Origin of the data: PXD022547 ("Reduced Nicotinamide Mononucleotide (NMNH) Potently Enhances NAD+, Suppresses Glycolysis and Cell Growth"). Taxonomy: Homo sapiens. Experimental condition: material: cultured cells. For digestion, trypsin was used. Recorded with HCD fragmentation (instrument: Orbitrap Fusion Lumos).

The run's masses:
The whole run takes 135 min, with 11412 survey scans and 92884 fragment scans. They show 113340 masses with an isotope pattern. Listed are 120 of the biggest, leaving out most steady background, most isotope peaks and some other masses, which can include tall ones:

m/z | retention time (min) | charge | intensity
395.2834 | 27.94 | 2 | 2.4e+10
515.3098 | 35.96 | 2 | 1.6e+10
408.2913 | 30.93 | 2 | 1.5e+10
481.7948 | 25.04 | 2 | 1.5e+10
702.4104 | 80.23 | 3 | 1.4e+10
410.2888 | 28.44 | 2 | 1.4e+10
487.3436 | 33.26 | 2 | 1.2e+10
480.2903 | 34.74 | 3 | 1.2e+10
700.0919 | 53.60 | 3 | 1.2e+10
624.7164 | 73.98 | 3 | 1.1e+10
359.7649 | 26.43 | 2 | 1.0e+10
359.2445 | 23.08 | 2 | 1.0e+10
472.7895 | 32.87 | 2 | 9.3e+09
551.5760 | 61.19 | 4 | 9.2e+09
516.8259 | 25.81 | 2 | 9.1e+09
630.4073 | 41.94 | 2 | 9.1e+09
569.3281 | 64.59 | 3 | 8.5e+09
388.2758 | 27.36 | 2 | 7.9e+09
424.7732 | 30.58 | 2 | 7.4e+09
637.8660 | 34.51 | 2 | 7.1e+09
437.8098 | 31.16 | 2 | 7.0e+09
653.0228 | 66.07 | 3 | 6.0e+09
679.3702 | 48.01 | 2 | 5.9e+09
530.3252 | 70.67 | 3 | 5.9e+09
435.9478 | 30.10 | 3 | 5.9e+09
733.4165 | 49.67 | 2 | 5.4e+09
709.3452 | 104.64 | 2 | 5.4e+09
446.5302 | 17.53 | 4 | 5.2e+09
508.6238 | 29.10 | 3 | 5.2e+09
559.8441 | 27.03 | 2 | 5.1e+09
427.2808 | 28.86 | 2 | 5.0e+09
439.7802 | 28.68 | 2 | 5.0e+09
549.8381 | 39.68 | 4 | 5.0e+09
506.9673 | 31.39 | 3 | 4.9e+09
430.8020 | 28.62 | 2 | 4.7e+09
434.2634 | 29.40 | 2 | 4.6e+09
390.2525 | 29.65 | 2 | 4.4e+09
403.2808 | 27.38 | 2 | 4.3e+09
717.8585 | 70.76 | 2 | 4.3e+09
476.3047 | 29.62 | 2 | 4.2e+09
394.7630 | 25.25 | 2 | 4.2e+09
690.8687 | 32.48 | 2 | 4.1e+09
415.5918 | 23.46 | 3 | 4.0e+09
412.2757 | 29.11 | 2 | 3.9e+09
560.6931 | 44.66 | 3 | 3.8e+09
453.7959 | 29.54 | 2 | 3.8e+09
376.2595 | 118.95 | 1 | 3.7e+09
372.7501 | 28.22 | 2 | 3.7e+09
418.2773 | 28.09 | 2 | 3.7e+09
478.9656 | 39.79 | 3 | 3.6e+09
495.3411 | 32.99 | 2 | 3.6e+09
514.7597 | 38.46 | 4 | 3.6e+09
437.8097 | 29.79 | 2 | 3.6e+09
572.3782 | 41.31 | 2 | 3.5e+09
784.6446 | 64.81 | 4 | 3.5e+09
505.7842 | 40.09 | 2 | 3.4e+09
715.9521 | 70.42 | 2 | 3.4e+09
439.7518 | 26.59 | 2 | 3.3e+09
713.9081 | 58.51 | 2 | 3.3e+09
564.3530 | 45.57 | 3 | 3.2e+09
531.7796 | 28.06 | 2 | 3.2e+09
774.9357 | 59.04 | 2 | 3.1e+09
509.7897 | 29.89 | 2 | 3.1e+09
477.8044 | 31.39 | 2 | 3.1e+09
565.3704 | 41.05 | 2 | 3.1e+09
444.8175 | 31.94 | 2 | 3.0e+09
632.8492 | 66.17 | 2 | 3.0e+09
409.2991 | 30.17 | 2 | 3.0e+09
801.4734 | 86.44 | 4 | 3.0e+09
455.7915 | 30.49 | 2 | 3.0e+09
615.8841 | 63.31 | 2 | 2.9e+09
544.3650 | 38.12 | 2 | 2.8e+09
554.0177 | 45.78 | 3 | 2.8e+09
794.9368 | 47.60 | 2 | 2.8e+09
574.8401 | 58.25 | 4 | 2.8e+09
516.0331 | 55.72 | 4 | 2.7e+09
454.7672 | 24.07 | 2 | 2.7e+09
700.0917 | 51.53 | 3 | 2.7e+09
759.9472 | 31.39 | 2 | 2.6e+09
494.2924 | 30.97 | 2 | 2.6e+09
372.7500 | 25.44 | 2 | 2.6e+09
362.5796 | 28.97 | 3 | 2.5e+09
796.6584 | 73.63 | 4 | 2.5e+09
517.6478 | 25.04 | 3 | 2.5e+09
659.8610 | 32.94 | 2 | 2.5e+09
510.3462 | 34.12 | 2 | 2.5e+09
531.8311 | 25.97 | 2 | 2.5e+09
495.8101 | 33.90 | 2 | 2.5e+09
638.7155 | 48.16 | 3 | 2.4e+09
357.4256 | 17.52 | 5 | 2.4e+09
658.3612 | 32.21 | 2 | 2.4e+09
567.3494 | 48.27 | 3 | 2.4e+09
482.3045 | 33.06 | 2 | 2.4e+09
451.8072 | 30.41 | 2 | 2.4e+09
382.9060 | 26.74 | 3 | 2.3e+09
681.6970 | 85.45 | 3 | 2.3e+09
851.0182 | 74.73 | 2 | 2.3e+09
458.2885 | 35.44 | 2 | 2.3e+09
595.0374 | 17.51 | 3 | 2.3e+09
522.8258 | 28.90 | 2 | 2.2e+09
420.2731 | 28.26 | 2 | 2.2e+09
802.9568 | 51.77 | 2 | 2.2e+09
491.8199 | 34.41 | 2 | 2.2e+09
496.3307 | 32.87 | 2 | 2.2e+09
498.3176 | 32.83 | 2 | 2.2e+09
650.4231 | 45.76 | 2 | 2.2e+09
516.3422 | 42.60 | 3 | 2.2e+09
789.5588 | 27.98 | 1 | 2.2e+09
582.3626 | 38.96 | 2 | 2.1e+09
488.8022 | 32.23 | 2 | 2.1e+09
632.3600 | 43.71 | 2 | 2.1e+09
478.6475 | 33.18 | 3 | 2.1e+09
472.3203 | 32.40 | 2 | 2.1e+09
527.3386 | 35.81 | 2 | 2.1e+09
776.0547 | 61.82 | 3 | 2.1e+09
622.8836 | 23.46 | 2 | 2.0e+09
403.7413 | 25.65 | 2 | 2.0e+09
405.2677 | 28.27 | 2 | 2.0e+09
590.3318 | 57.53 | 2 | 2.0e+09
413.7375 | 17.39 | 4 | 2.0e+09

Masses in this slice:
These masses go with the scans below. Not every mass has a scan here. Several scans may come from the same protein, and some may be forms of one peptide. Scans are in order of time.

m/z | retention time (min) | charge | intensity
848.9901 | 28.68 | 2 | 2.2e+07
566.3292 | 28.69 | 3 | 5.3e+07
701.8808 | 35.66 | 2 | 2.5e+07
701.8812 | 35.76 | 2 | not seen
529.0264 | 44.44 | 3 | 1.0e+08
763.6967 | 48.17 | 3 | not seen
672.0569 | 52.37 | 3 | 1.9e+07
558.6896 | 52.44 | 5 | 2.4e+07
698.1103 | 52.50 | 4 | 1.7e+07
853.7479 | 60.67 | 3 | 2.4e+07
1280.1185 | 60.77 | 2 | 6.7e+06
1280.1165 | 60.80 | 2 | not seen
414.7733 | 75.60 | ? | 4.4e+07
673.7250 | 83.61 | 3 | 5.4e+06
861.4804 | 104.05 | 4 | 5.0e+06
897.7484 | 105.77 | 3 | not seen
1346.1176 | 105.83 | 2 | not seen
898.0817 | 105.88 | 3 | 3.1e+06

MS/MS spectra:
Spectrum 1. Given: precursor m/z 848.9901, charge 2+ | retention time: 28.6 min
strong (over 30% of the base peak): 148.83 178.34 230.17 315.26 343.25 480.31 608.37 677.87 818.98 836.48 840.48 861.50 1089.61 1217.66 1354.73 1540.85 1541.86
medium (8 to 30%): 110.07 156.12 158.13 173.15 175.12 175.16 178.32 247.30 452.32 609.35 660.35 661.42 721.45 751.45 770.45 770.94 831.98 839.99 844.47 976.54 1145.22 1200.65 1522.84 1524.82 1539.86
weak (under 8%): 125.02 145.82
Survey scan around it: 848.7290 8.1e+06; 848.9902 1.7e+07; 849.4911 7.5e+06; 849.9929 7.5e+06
Best candidate: [+229.1629]-LHQLDAEK[+229.1629]ER [99%]
Protein: Tripeptidyl-peptidase 2 (TPP2, P29144)
Identified fragments: [(175.12, "y1"), (661.42, "y3"), (861.50, "y5"), (976.54, "y6"), (1089.61, "y7"), (1217.66, "y8"), (609.35, "y8 2+"), (1354.73, "y9"), (677.87, "y9 2+"), (343.25, "b1"), (480.31, "b2"), (608.37, "b3"), (721.45, "b4"), (836.48, "b5"), (1522.84, "b9"), (844.47, "y5-NH3"), (1200.65, "y8-NH3"), (315.26, "a1"), (452.32, "a2"), (839.99, "parent-H2O 2+"), (840.48, "parent-NH3 2+"), (110.07, "imm(H)"), (230.17, "intact tag")]

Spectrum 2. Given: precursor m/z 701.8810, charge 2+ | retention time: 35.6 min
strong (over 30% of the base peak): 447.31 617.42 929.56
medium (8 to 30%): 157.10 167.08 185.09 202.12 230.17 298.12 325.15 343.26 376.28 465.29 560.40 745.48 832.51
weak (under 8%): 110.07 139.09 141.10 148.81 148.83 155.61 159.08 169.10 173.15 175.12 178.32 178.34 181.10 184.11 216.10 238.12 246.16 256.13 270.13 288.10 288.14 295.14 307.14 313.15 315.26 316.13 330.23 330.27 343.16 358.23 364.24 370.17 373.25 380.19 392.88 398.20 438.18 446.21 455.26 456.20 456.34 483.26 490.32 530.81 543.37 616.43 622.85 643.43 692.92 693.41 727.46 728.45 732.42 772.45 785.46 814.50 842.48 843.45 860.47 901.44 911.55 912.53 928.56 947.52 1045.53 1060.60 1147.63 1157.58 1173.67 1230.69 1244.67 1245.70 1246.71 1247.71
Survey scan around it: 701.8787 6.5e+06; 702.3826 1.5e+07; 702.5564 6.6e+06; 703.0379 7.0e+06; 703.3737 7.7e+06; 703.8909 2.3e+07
Best candidate: SAPSMPSQGLAK[+229.1629] [99%]
Protein: Myopalladin (MYPN, Q86TC9)
Identified fragments: [(376.28, "y1"), (447.31, "y2"), (560.40, "y3"), (617.42, "y4"), (745.48, "y5"), (832.51, "y6"), (929.56, "y7"), (465.29, "y7 2+"), (1060.60, "y8"), (530.81, "y8 2+"), (1147.63, "y9"), (622.85, "y10 2+"), (159.08, "b2"), (256.13, "b3"), (343.16, "b4"), (543.37, "y3-NH3"), (728.45, "y5-NH3"), (814.50, "y6-H2O"), (911.55, "y7-H2O"), (912.53, "y7-NH3"), (238.12, "b3-H2O"), (325.15, "b4-H2O"), (456.20, "b5-H2O"), (141.10, "AP-CO internal"), (157.10, "PS-CO internal"), (167.08, "PS-H2O internal"), (169.10, "AP internal"), (185.09, "PS internal"), (216.10, "SQ internal"), (295.14, "PSQ-H2O internal"), (298.12, "PSM-H2O internal"), (313.15, "PSQ internal"), (316.13, "PSM internal"), (370.17, "PSQG internal"), (483.26, "PSQGL internal"), (230.17, "intact tag")]

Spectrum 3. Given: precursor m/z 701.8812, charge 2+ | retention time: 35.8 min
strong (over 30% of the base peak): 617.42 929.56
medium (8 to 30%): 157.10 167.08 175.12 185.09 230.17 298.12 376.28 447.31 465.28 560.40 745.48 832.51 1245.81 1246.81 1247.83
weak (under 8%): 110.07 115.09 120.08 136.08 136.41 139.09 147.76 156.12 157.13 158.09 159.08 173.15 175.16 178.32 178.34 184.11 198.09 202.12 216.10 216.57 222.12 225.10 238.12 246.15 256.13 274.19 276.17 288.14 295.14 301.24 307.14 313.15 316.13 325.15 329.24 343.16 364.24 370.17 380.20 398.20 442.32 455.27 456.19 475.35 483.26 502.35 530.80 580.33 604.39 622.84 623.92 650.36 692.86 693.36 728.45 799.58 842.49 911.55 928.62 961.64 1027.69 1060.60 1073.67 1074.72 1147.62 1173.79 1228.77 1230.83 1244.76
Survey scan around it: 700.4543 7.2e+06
Same precursor as scan 2 and at about the same time. Recurring here: that scan's y5, y6, y7, y7 2+, y8, y8 2+, y9 and y10 2+.
Best candidate: SAPSMPSQGLAK[+229.1629] [99%]
Protein: Myopalladin (MYPN, Q86TC9)
Identified fragments: [(376.28, "y1"), (447.31, "y2"), (560.40, "y3"), (617.42, "y4"), (745.48, "y5"), (832.51, "y6"), (929.56, "y7"), (465.28, "y7 2+"), (1060.60, "y8"), (530.80, "y8 2+"), (1147.62, "y9"), (622.84, "y10 2+"), (159.08, "b2"), (256.13, "b3"), (343.16, "b4"), (728.45, "y5-NH3"), (911.55, "y7-H2O"), (238.12, "b3-H2O"), (325.15, "b4-H2O"), (456.19, "b5-H2O"), (693.36, "parent-NH3 2+"), (157.10, "PS-CO internal"), (167.08, "PS-H2O internal"), (185.09, "PS internal"), (198.09, "SQ-H2O internal"), (216.10, "SQ internal"), (295.14, "PSQ-H2O internal"), (298.12, "PSM-H2O internal"), (313.15, "PSQ internal"), (316.13, "PSM internal"), (370.17, "PSQG internal"), (483.26, "PSQGL internal"), (230.17, "intact tag")]

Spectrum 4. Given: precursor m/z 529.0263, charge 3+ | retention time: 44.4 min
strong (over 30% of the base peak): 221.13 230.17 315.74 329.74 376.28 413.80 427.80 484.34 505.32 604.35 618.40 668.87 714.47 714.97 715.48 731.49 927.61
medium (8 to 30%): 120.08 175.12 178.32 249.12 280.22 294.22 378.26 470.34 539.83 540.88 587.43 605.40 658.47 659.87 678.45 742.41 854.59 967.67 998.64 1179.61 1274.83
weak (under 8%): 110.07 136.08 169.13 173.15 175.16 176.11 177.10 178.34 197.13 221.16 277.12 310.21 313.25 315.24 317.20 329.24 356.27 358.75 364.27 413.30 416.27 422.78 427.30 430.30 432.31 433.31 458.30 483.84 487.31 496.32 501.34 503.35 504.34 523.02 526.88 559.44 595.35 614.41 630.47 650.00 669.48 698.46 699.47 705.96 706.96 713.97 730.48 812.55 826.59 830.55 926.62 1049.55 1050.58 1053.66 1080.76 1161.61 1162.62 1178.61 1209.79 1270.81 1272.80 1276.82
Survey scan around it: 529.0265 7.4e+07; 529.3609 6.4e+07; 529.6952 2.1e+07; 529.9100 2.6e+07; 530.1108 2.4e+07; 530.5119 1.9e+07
Best candidate: [+229.1629]-K[+229.1629]APVILEK[+229.1629] [99%]
Protein: Myopalladin (MYPN, Q86TC9)
Identified fragments: [(376.28, "y1"), (505.32, "y2"), (618.40, "y3"), (731.49, "y4"), (830.55, "y5"), (927.61, "y6"), (998.64, "y7"), (587.43, "b1"), (294.22, "b1 2+"), (658.47, "b2"), (329.74, "b2 2+"), (378.26, "b3 2+"), (854.59, "b4"), (427.80, "b4 2+"), (967.67, "b5"), (484.34, "b5 2+"), (1080.76, "b6"), (540.88, "b6 2+"), (1209.79, "b7"), (605.40, "b7 2+"), (487.31, "y2-H2O"), (812.55, "y5-H2O"), (559.44, "a1"), (630.47, "a2"), (523.02, "parent-H2O 3+"), (169.13, "PV-CO internal"), (197.13, "PV internal"), (310.21, "PVI internal"), (230.17, "intact tag")]

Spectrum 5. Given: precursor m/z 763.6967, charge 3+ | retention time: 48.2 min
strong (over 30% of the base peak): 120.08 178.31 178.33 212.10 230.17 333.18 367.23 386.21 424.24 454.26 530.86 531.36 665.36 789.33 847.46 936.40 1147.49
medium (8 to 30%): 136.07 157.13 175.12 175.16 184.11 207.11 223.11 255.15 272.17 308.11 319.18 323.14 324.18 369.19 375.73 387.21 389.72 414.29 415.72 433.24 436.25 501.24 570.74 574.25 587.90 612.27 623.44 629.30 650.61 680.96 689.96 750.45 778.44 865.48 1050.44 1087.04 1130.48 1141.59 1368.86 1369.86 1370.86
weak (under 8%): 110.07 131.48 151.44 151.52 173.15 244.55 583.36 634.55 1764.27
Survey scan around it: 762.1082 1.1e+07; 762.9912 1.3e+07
Best candidate: [+229.1629]-HSPNLSFEPNFC[+57.0215]QDNPR selected as M+1 [99%]
Protein: Myopalladin (MYPN, Q86TC9)
Identified fragments: [(175.12, "y1"), (272.17, "y2"), (386.21, "y3"), (501.24, "y4"), (629.30, "y5"), (789.33, "y6"), (936.40, "y7"), (1050.44, "y8"), (1147.49, "y9"), (574.25, "y9 2+"), (367.23, "b1"), (454.26, "b2"), (665.36, "b4"), (333.18, "b4 2+"), (778.44, "b5"), (389.72, "b5 2+"), (865.48, "b6"), (433.24, "b6 2+"), (1141.59, "b8"), (255.15, "y2-NH3"), (369.19, "y3-NH3"), (612.27, "y5-NH3"), (1130.48, "y9-NH3"), (436.25, "b2-H2O"), (324.18, "b4-H2O 2+"), (847.46, "b6-H2O"), (424.24, "b6-H2O 2+"), (750.45, "a5"), (184.11, "PN-CO internal"), (212.10, "PN internal"), (308.11, "FC[+57.0215] internal"), (110.07, "imm(H)"), (120.08, "imm(F)"), (230.17, "intact tag")]

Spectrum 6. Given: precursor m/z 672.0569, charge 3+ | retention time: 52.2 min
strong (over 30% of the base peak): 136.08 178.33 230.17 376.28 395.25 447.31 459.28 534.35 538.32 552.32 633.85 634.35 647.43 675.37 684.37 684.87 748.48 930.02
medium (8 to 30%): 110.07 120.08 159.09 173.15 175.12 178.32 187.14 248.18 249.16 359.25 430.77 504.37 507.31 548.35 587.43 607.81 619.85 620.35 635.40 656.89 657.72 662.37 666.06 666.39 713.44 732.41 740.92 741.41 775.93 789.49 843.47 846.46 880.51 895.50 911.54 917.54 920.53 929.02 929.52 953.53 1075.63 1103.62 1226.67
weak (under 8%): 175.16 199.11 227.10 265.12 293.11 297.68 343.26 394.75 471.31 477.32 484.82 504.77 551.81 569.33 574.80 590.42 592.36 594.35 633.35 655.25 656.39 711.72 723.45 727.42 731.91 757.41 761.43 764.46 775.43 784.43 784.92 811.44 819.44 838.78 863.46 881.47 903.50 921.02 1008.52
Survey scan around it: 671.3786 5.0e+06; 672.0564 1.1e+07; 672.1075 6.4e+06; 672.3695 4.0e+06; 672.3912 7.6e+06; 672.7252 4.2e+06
Best candidate: [+229.1629]-K[+229.1629]SDAGWYTLSAK[+229.1629] [99%]
Protein: Myopalladin (MYPN, Q86TC9)
Identified fragments: [(376.28, "y1"), (447.31, "y2"), (534.35, "y3"), (647.43, "y4"), (748.48, "y5"), (911.54, "y6"), (587.43, "b1"), (789.49, "b3"), (395.25, "b3 2+"), (430.77, "b4 2+"), (917.54, "b5"), (459.28, "b5 2+"), (1103.62, "b6"), (552.32, "b6 2+"), (633.85, "b7 2+"), (684.37, "b8 2+"), (740.92, "b9 2+"), (784.43, "b10 2+"), (359.25, "y1-NH3"), (675.37, "b8-H2O 2+"), (731.91, "b9-H2O 2+"), (732.41, "b9-NH3 2+"), (775.43, "b10-H2O 2+"), (811.44, "b11-NH3 2+"), (1075.63, "a6"), (666.06, "parent-H2O 3+"), (666.39, "parent-NH3 3+"), (265.12, "YT internal"), (136.08, "imm(Y)"), (159.09, "imm(W)"), (230.17, "intact tag"), (634.35, "b7 2+ iso1"), (684.87, "b8 2+ iso1")]

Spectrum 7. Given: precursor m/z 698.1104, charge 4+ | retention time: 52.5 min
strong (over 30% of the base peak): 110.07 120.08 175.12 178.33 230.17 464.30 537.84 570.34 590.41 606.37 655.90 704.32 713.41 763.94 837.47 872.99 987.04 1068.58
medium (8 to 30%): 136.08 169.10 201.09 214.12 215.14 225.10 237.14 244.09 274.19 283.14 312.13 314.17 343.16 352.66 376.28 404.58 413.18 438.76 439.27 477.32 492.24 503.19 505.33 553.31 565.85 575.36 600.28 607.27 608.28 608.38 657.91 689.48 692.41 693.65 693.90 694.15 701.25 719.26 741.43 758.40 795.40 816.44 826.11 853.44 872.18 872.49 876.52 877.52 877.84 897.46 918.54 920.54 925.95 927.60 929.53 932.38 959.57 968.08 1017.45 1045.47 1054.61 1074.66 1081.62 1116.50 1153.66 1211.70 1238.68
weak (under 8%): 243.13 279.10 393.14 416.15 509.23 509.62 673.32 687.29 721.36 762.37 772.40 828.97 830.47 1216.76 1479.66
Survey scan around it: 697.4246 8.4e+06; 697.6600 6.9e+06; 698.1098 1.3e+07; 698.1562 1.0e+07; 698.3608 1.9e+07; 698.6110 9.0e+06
Best candidate: VNESSHYDLAFTDVHFK[+229.1629]PGQIR [99%]
Protein: Tripeptidyl-peptidase 2 (TPP2, P29144)
Identified fragments: [(175.12, "y1"), (570.34, "y5"), (927.60, "y6"), (464.30, "y6 2+"), (1074.66, "y7"), (537.84, "y7 2+"), (606.37, "y8 2+"), (404.58, "y8 3+"), (655.90, "y9 2+"), (713.41, "y10 2+"), (763.94, "y11 2+"), (837.47, "y12 2+"), (872.99, "y13 2+"), (929.53, "y14 2+"), (987.04, "y15 2+"), (1068.58, "y16 2+"), (758.40, "y17 3+"), (897.46, "y21 3+"), (214.12, "b2"), (343.16, "b3"), (932.38, "b8"), (1045.47, "b9"), (1116.50, "b10"), (553.31, "y5-NH3"), (828.97, "y12-NH3 2+"), (225.10, "SH internal"), (237.14, "VH internal"), (244.09, "NE internal"), (279.10, "YD internal"), (283.14, "PGQ internal"), (312.13, "SSH internal"), (416.15, "HYD internal"), (503.19, "SHYD internal"), (505.33, "FK[+229.1629] internal"), (110.07, "imm(H)"), (120.08, "imm(F)"), (136.08, "imm(Y)"), (230.17, "intact tag")]

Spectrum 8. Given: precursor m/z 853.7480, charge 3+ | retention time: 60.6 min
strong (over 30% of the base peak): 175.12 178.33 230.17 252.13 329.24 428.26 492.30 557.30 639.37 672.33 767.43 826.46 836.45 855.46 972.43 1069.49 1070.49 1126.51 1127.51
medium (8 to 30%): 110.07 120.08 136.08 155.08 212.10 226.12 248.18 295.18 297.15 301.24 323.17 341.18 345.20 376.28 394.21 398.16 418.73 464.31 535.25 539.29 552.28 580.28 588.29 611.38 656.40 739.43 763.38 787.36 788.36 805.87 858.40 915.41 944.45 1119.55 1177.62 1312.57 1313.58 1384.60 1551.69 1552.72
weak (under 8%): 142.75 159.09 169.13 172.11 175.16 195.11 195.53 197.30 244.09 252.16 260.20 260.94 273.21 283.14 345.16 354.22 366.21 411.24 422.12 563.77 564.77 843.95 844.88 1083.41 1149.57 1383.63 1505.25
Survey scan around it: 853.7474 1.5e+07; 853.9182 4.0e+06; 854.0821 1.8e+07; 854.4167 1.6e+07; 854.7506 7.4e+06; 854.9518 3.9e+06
Best candidate: [+229.1629]-VYFQSPPGAAGEGPGGADDEGPVR [99%]
Protein: Protein phosphatase 1 regulatory subunit 14B (PPP1R14B, Q96C90)
Identified fragments: [(175.12, "y1"), (428.26, "y4"), (557.30, "y5"), (672.33, "y6"), (787.36, "y7"), (858.40, "y8"), (915.41, "y9"), (972.43, "y10"), (1069.49, "y11"), (535.25, "y11 2+"), (1126.51, "y12"), (1312.57, "y14"), (329.24, "b1"), (492.30, "b2"), (639.37, "b3"), (767.43, "b4"), (354.22, "y3-NH3"), (411.24, "y4-NH3"), (539.29, "y5-H2O"), (844.88, "y19-NH3 2+"), (836.45, "b5-H2O"), (301.24, "a1"), (464.31, "a2"), (611.38, "a3"), (739.43, "a4"), (155.08, "PG internal"), (195.11, "PP internal"), (212.10, "GPG internal"), (226.12, "PGA internal"), (244.09, "GEG internal"), (252.13, "PPG internal"), (283.14, "PGGA internal"), (297.15, "PGAA internal"), (323.17, "PPGA internal"), (398.16, "PGGAD internal"), (120.08, "imm(F)"), (136.08, "imm(Y)"), (230.17, "intact tag"), (1070.49, "y11 iso1"), (1127.51, "y12 iso1")]

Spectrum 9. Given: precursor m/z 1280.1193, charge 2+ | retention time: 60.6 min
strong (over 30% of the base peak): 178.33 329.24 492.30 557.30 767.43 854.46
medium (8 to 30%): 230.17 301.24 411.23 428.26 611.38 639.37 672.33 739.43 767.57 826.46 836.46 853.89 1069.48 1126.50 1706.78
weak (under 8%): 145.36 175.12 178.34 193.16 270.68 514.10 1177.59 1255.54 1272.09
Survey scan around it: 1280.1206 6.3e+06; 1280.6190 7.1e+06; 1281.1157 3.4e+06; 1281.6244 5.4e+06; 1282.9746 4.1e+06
Same neutral mass as scan 8, in a different charge state and at about the same time. Recurring here: scan 8's b2, b3, b4, y1, y4, y5, y6 and y12.
Best candidate: [+229.1629]-VYFQSPPGAAGEGPGGADDEGPVR [99%]
Protein: Protein phosphatase 1 regulatory subunit 14B (PPP1R14B, Q96C90)
Identified fragments: [(175.12, "y1"), (428.26, "y4"), (557.30, "y5"), (672.33, "y6"), (1126.50, "y12"), (1255.54, "y13"), (329.24, "b1"), (492.30, "b2"), (639.37, "b3"), (767.43, "b4"), (854.46, "b5"), (411.23, "y4-NH3"), (301.24, "a1"), (611.38, "a3"), (739.43, "a4"), (826.46, "a5"), (230.17, "intact tag")]

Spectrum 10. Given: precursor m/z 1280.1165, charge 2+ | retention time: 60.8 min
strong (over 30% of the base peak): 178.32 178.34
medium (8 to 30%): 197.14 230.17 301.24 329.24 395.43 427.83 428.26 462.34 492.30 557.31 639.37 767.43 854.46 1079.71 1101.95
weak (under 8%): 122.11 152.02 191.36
The same neutral mass as scan 8, at another charge and at about the same time. Shared peaks include that scan's b1, b2, b3, b4, y4 and y5.
Best candidate: [+229.1629]-VYFQSPPGAAGEGPGGADDEGPVR [90%]
Protein: Protein phosphatase 1 regulatory subunit 14B (PPP1R14B, Q96C90)
Identified fragments: [(428.26, "y4"), (557.31, "y5"), (329.24, "b1"), (492.30, "b2"), (639.37, "b3"), (767.43, "b4"), (854.46, "b5"), (301.24, "a1"), (230.17, "intact tag")]

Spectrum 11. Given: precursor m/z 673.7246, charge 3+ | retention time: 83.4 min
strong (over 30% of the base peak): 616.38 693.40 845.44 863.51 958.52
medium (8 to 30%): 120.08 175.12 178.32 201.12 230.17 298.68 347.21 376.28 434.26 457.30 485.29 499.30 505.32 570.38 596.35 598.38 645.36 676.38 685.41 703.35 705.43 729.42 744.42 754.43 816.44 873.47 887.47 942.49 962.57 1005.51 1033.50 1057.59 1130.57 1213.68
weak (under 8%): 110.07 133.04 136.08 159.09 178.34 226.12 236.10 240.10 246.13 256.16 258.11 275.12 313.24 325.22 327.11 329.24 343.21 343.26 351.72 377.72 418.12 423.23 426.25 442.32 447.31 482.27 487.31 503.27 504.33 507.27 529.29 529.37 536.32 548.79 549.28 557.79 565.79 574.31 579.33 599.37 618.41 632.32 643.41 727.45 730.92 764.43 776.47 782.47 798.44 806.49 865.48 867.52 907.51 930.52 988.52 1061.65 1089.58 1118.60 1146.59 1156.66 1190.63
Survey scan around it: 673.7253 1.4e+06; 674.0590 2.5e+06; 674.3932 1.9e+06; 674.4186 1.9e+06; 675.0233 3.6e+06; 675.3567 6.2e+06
Best candidate: [+229.1629]-VQLDC[+57.0215]IVVGIPPPQVR [99%]
Protein: Myopalladin (MYPN, Q86TC9)
Identified fragments: [(175.12, "y1"), (499.30, "y4"), (596.35, "y5"), (298.68, "y5 2+"), (693.40, "y6"), (347.21, "y6 2+"), (806.49, "y7"), (863.51, "y8"), (962.57, "y9"), (1061.65, "y10"), (329.24, "b1"), (457.30, "b2"), (570.38, "b3"), (685.41, "b4"), (845.44, "b5"), (958.52, "b6"), (1057.59, "b7"), (1156.66, "b8"), (1213.68, "b9"), (482.27, "y4-NH3"), (579.33, "y5-NH3"), (676.38, "y6-NH3"), (930.52, "a6"), (226.12, "PQ internal"), (256.16, "VVG internal"), (133.04, "imm(C(cam))"), (230.17, "intact tag")]

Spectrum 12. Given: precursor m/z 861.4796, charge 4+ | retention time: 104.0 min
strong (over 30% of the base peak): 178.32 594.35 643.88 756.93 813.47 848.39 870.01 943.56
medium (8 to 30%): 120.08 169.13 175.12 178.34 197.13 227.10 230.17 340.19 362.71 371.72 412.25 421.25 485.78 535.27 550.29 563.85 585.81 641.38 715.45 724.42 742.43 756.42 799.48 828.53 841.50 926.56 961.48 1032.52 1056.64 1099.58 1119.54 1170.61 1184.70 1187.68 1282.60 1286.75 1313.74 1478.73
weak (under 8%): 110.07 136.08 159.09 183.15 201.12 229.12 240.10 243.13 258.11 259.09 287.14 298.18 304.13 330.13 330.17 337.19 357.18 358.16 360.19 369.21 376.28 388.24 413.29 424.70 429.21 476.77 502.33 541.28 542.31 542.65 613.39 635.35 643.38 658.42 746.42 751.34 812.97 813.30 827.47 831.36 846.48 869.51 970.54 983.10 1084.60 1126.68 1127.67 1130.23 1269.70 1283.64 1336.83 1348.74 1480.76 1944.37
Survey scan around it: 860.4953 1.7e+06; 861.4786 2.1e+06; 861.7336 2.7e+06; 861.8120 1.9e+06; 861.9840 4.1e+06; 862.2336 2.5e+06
Best candidate: [+229.1629]-MK[+229.1629]SLGPDVPELIILPVYSALPSEMQTR [99%]
Protein: ATP-dependent RNA helicase DHX8 (DHX8, Q14562)
Identified fragments: [(175.12, "y1"), (535.27, "y4"), (751.34, "y6"), (848.39, "y7"), (424.70, "y7 2+"), (961.48, "y8"), (1032.52, "y9"), (1119.54, "y10"), (1282.60, "y11"), (1478.73, "y13"), (1187.68, "b7"), (594.35, "b7 2+"), (1286.75, "b8"), (643.88, "b8 2+"), (756.93, "b10 2+"), (813.47, "b11 2+"), (870.01, "b12 2+"), (926.56, "b13 2+"), (983.10, "b14 2+"), (831.36, "y7-NH3"), (169.13, "VP-CO internal"), (197.13, "VP internal"), (201.12, "SL internal"), (227.10, "PE internal"), (243.13, "EL internal"), (298.18, "LPS internal"), (340.19, "PEL internal"), (360.19, "PVY internal"), (369.21, "SALP internal"), (136.08, "imm(Y)"), (230.17, "intact tag")]

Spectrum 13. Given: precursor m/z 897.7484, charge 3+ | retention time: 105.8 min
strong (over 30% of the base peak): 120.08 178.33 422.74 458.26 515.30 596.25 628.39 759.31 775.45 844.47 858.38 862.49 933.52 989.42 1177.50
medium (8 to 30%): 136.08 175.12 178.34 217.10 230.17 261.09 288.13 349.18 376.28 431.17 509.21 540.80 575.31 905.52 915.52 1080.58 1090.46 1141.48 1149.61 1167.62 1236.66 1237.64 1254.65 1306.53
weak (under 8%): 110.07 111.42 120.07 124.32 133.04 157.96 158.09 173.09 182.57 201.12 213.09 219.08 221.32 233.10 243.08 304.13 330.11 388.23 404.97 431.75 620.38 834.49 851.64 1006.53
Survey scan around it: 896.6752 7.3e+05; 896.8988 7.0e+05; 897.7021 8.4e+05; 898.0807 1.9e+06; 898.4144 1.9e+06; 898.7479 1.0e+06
Best candidate: [+229.1629]-GLDIFSAFSSMESTMVYSC[+57.0215]SSR [99%]
Protein: Myopalladin (MYPN, Q86TC9)
Identified fragments: [(175.12, "y1"), (349.18, "y3"), (509.21, "y4"), (596.25, "y5"), (759.31, "y6"), (858.38, "y7"), (989.42, "y8"), (1090.46, "y9"), (1177.50, "y10"), (1306.53, "y11"), (515.30, "b3"), (628.39, "b4"), (775.45, "b5"), (862.49, "b6"), (933.52, "b7"), (1080.58, "b8"), (1167.62, "b9"), (1254.65, "b10"), (158.09, "y1-NH3"), (844.47, "b6-H2O"), (915.52, "b7-H2O"), (1149.61, "b9-H2O"), (1236.66, "b10-H2O"), (834.49, "a6"), (905.52, "a7"), (219.08, "SM internal"), (233.10, "TM internal"), (243.08, "ME-H2O internal"), (261.09, "ME internal"), (120.08, "imm(F)"), (133.04, "imm(C(cam))"), (136.08, "imm(Y)"), (230.17, "intact tag")]

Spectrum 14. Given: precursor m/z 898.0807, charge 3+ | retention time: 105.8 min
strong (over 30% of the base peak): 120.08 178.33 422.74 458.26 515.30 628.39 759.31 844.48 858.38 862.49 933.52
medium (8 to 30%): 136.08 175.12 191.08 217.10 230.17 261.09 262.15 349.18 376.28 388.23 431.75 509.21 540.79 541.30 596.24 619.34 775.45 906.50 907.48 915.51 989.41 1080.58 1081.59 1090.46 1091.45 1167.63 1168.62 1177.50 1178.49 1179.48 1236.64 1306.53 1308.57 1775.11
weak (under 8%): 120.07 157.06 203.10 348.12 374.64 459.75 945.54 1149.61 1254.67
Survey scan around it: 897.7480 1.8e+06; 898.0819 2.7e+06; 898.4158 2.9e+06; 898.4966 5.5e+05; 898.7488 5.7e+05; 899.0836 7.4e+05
Best candidate: [+229.1629]-GLDIFSAFSSMESTMVYSC[+57.0215]SSR selected as M+1 [99%]
Protein: Myopalladin (MYPN, Q86TC9)
Identified fragments: [(175.12, "y1"), (262.15, "y2"), (349.18, "y3"), (509.21, "y4"), (596.24, "y5"), (759.31, "y6"), (858.38, "y7"), (989.41, "y8"), (1090.46, "y9"), (1177.50, "y10"), (1306.53, "y11"), (515.30, "b3"), (628.39, "b4"), (775.45, "b5"), (862.49, "b6"), (933.52, "b7"), (1080.58, "b8"), (1167.63, "b9"), (844.48, "b6-H2O"), (915.51, "b7-H2O"), (1149.61, "b9-H2O"), (1236.64, "b10-H2O"), (261.09, "ME internal"), (348.12, "SME internal"), (120.08, "imm(F)"), (136.08, "imm(Y)"), (230.17, "intact tag"), (1081.59, "b8 iso1")]

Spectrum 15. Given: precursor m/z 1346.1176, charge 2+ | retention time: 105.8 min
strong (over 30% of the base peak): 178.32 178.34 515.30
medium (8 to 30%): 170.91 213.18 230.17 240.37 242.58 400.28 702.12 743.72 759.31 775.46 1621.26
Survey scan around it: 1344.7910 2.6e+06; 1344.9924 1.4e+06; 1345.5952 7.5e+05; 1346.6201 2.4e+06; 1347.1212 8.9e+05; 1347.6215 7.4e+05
The same neutral mass as scan 13, in a different charge state and at about the same time. Recurring here: scan 13's b3, b5 and y6.
Best candidate: [+229.1629]-GLDIFSAFSSMESTMVYSC[+57.0215]SSR [60%] or other [40%]
Protein: Myopalladin (MYPN, Q86TC9), if the peptide is right
Identified fragments: [(759.31, "y6"), (400.28, "b2"), (515.30, "b3"), (775.46, "b5"), (230.17, "intact tag")]

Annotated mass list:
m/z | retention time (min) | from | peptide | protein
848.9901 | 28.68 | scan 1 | [+229.1629]-LHQLDAEK[+229.1629]ER | TPP2
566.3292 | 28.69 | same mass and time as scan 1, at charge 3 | [+229.1629]-LHQLDAEK[+229.1629]ER | TPP2
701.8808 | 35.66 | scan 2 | SAPSMPSQGLAK[+229.1629] | MYPN
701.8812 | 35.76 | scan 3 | SAPSMPSQGLAK[+229.1629] | MYPN
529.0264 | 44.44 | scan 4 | [+229.1629]-K[+229.1629]APVILEK[+229.1629] | MYPN
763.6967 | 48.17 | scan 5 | [+229.1629]-HSPNLSFEPNFC[+57.0215]QDNPR selected as M+1 | MYPN
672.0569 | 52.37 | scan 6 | [+229.1629]-K[+229.1629]SDAGWYTLSAK[+229.1629] | MYPN
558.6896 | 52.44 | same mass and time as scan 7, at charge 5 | VNESSHYDLAFTDVHFK[+229.1629]PGQIR | TPP2
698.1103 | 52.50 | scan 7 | VNESSHYDLAFTDVHFK[+229.1629]PGQIR | TPP2
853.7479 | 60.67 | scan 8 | [+229.1629]-VYFQSPPGAAGEGPGGADDEGPVR | PPP1R14B
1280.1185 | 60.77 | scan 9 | [+229.1629]-VYFQSPPGAAGEGPGGADDEGPVR | PPP1R14B
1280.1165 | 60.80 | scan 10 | [+229.1629]-VYFQSPPGAAGEGPGGADDEGPVR | PPP1R14B
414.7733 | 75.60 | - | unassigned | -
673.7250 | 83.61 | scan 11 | [+229.1629]-VQLDC[+57.0215]IVVGIPPPQVR | MYPN
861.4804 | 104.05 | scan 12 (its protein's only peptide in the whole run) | [+229.1629]-MK[+229.1629]SLGPDVPELIILPVYSALPSEMQTR | DHX8 (rests on one peptide)
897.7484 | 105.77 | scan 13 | [+229.1629]-GLDIFSAFSSMESTMVYSC[+57.0215]SSR | MYPN
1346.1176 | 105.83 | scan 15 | [+229.1629]-GLDIFSAFSSMESTMVYSC[+57.0215]SSR (uncertain) | MYPN, if the peptide is right
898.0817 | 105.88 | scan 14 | [+229.1629]-GLDIFSAFSSMESTMVYSC[+57.0215]SSR selected as M+1 | MYPN

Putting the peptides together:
- Scans 1 and 7: 2 peptides of Tripeptidyl-peptidase 2 (TPP2, P29144). These scans cover residues 639-660 and 1060-1069 of its 1249 residues.
- Scans 2, 3, 4, 5, 6, 11, 13 and 14: 6 peptides of Myopalladin (MYPN, Q86TC9). These scans cover residues 107-123, 286-301, 851-862, 1170-1177, 1238-1249 and 1291-1312 of its 1320 residues. Scan 15 may belong here too.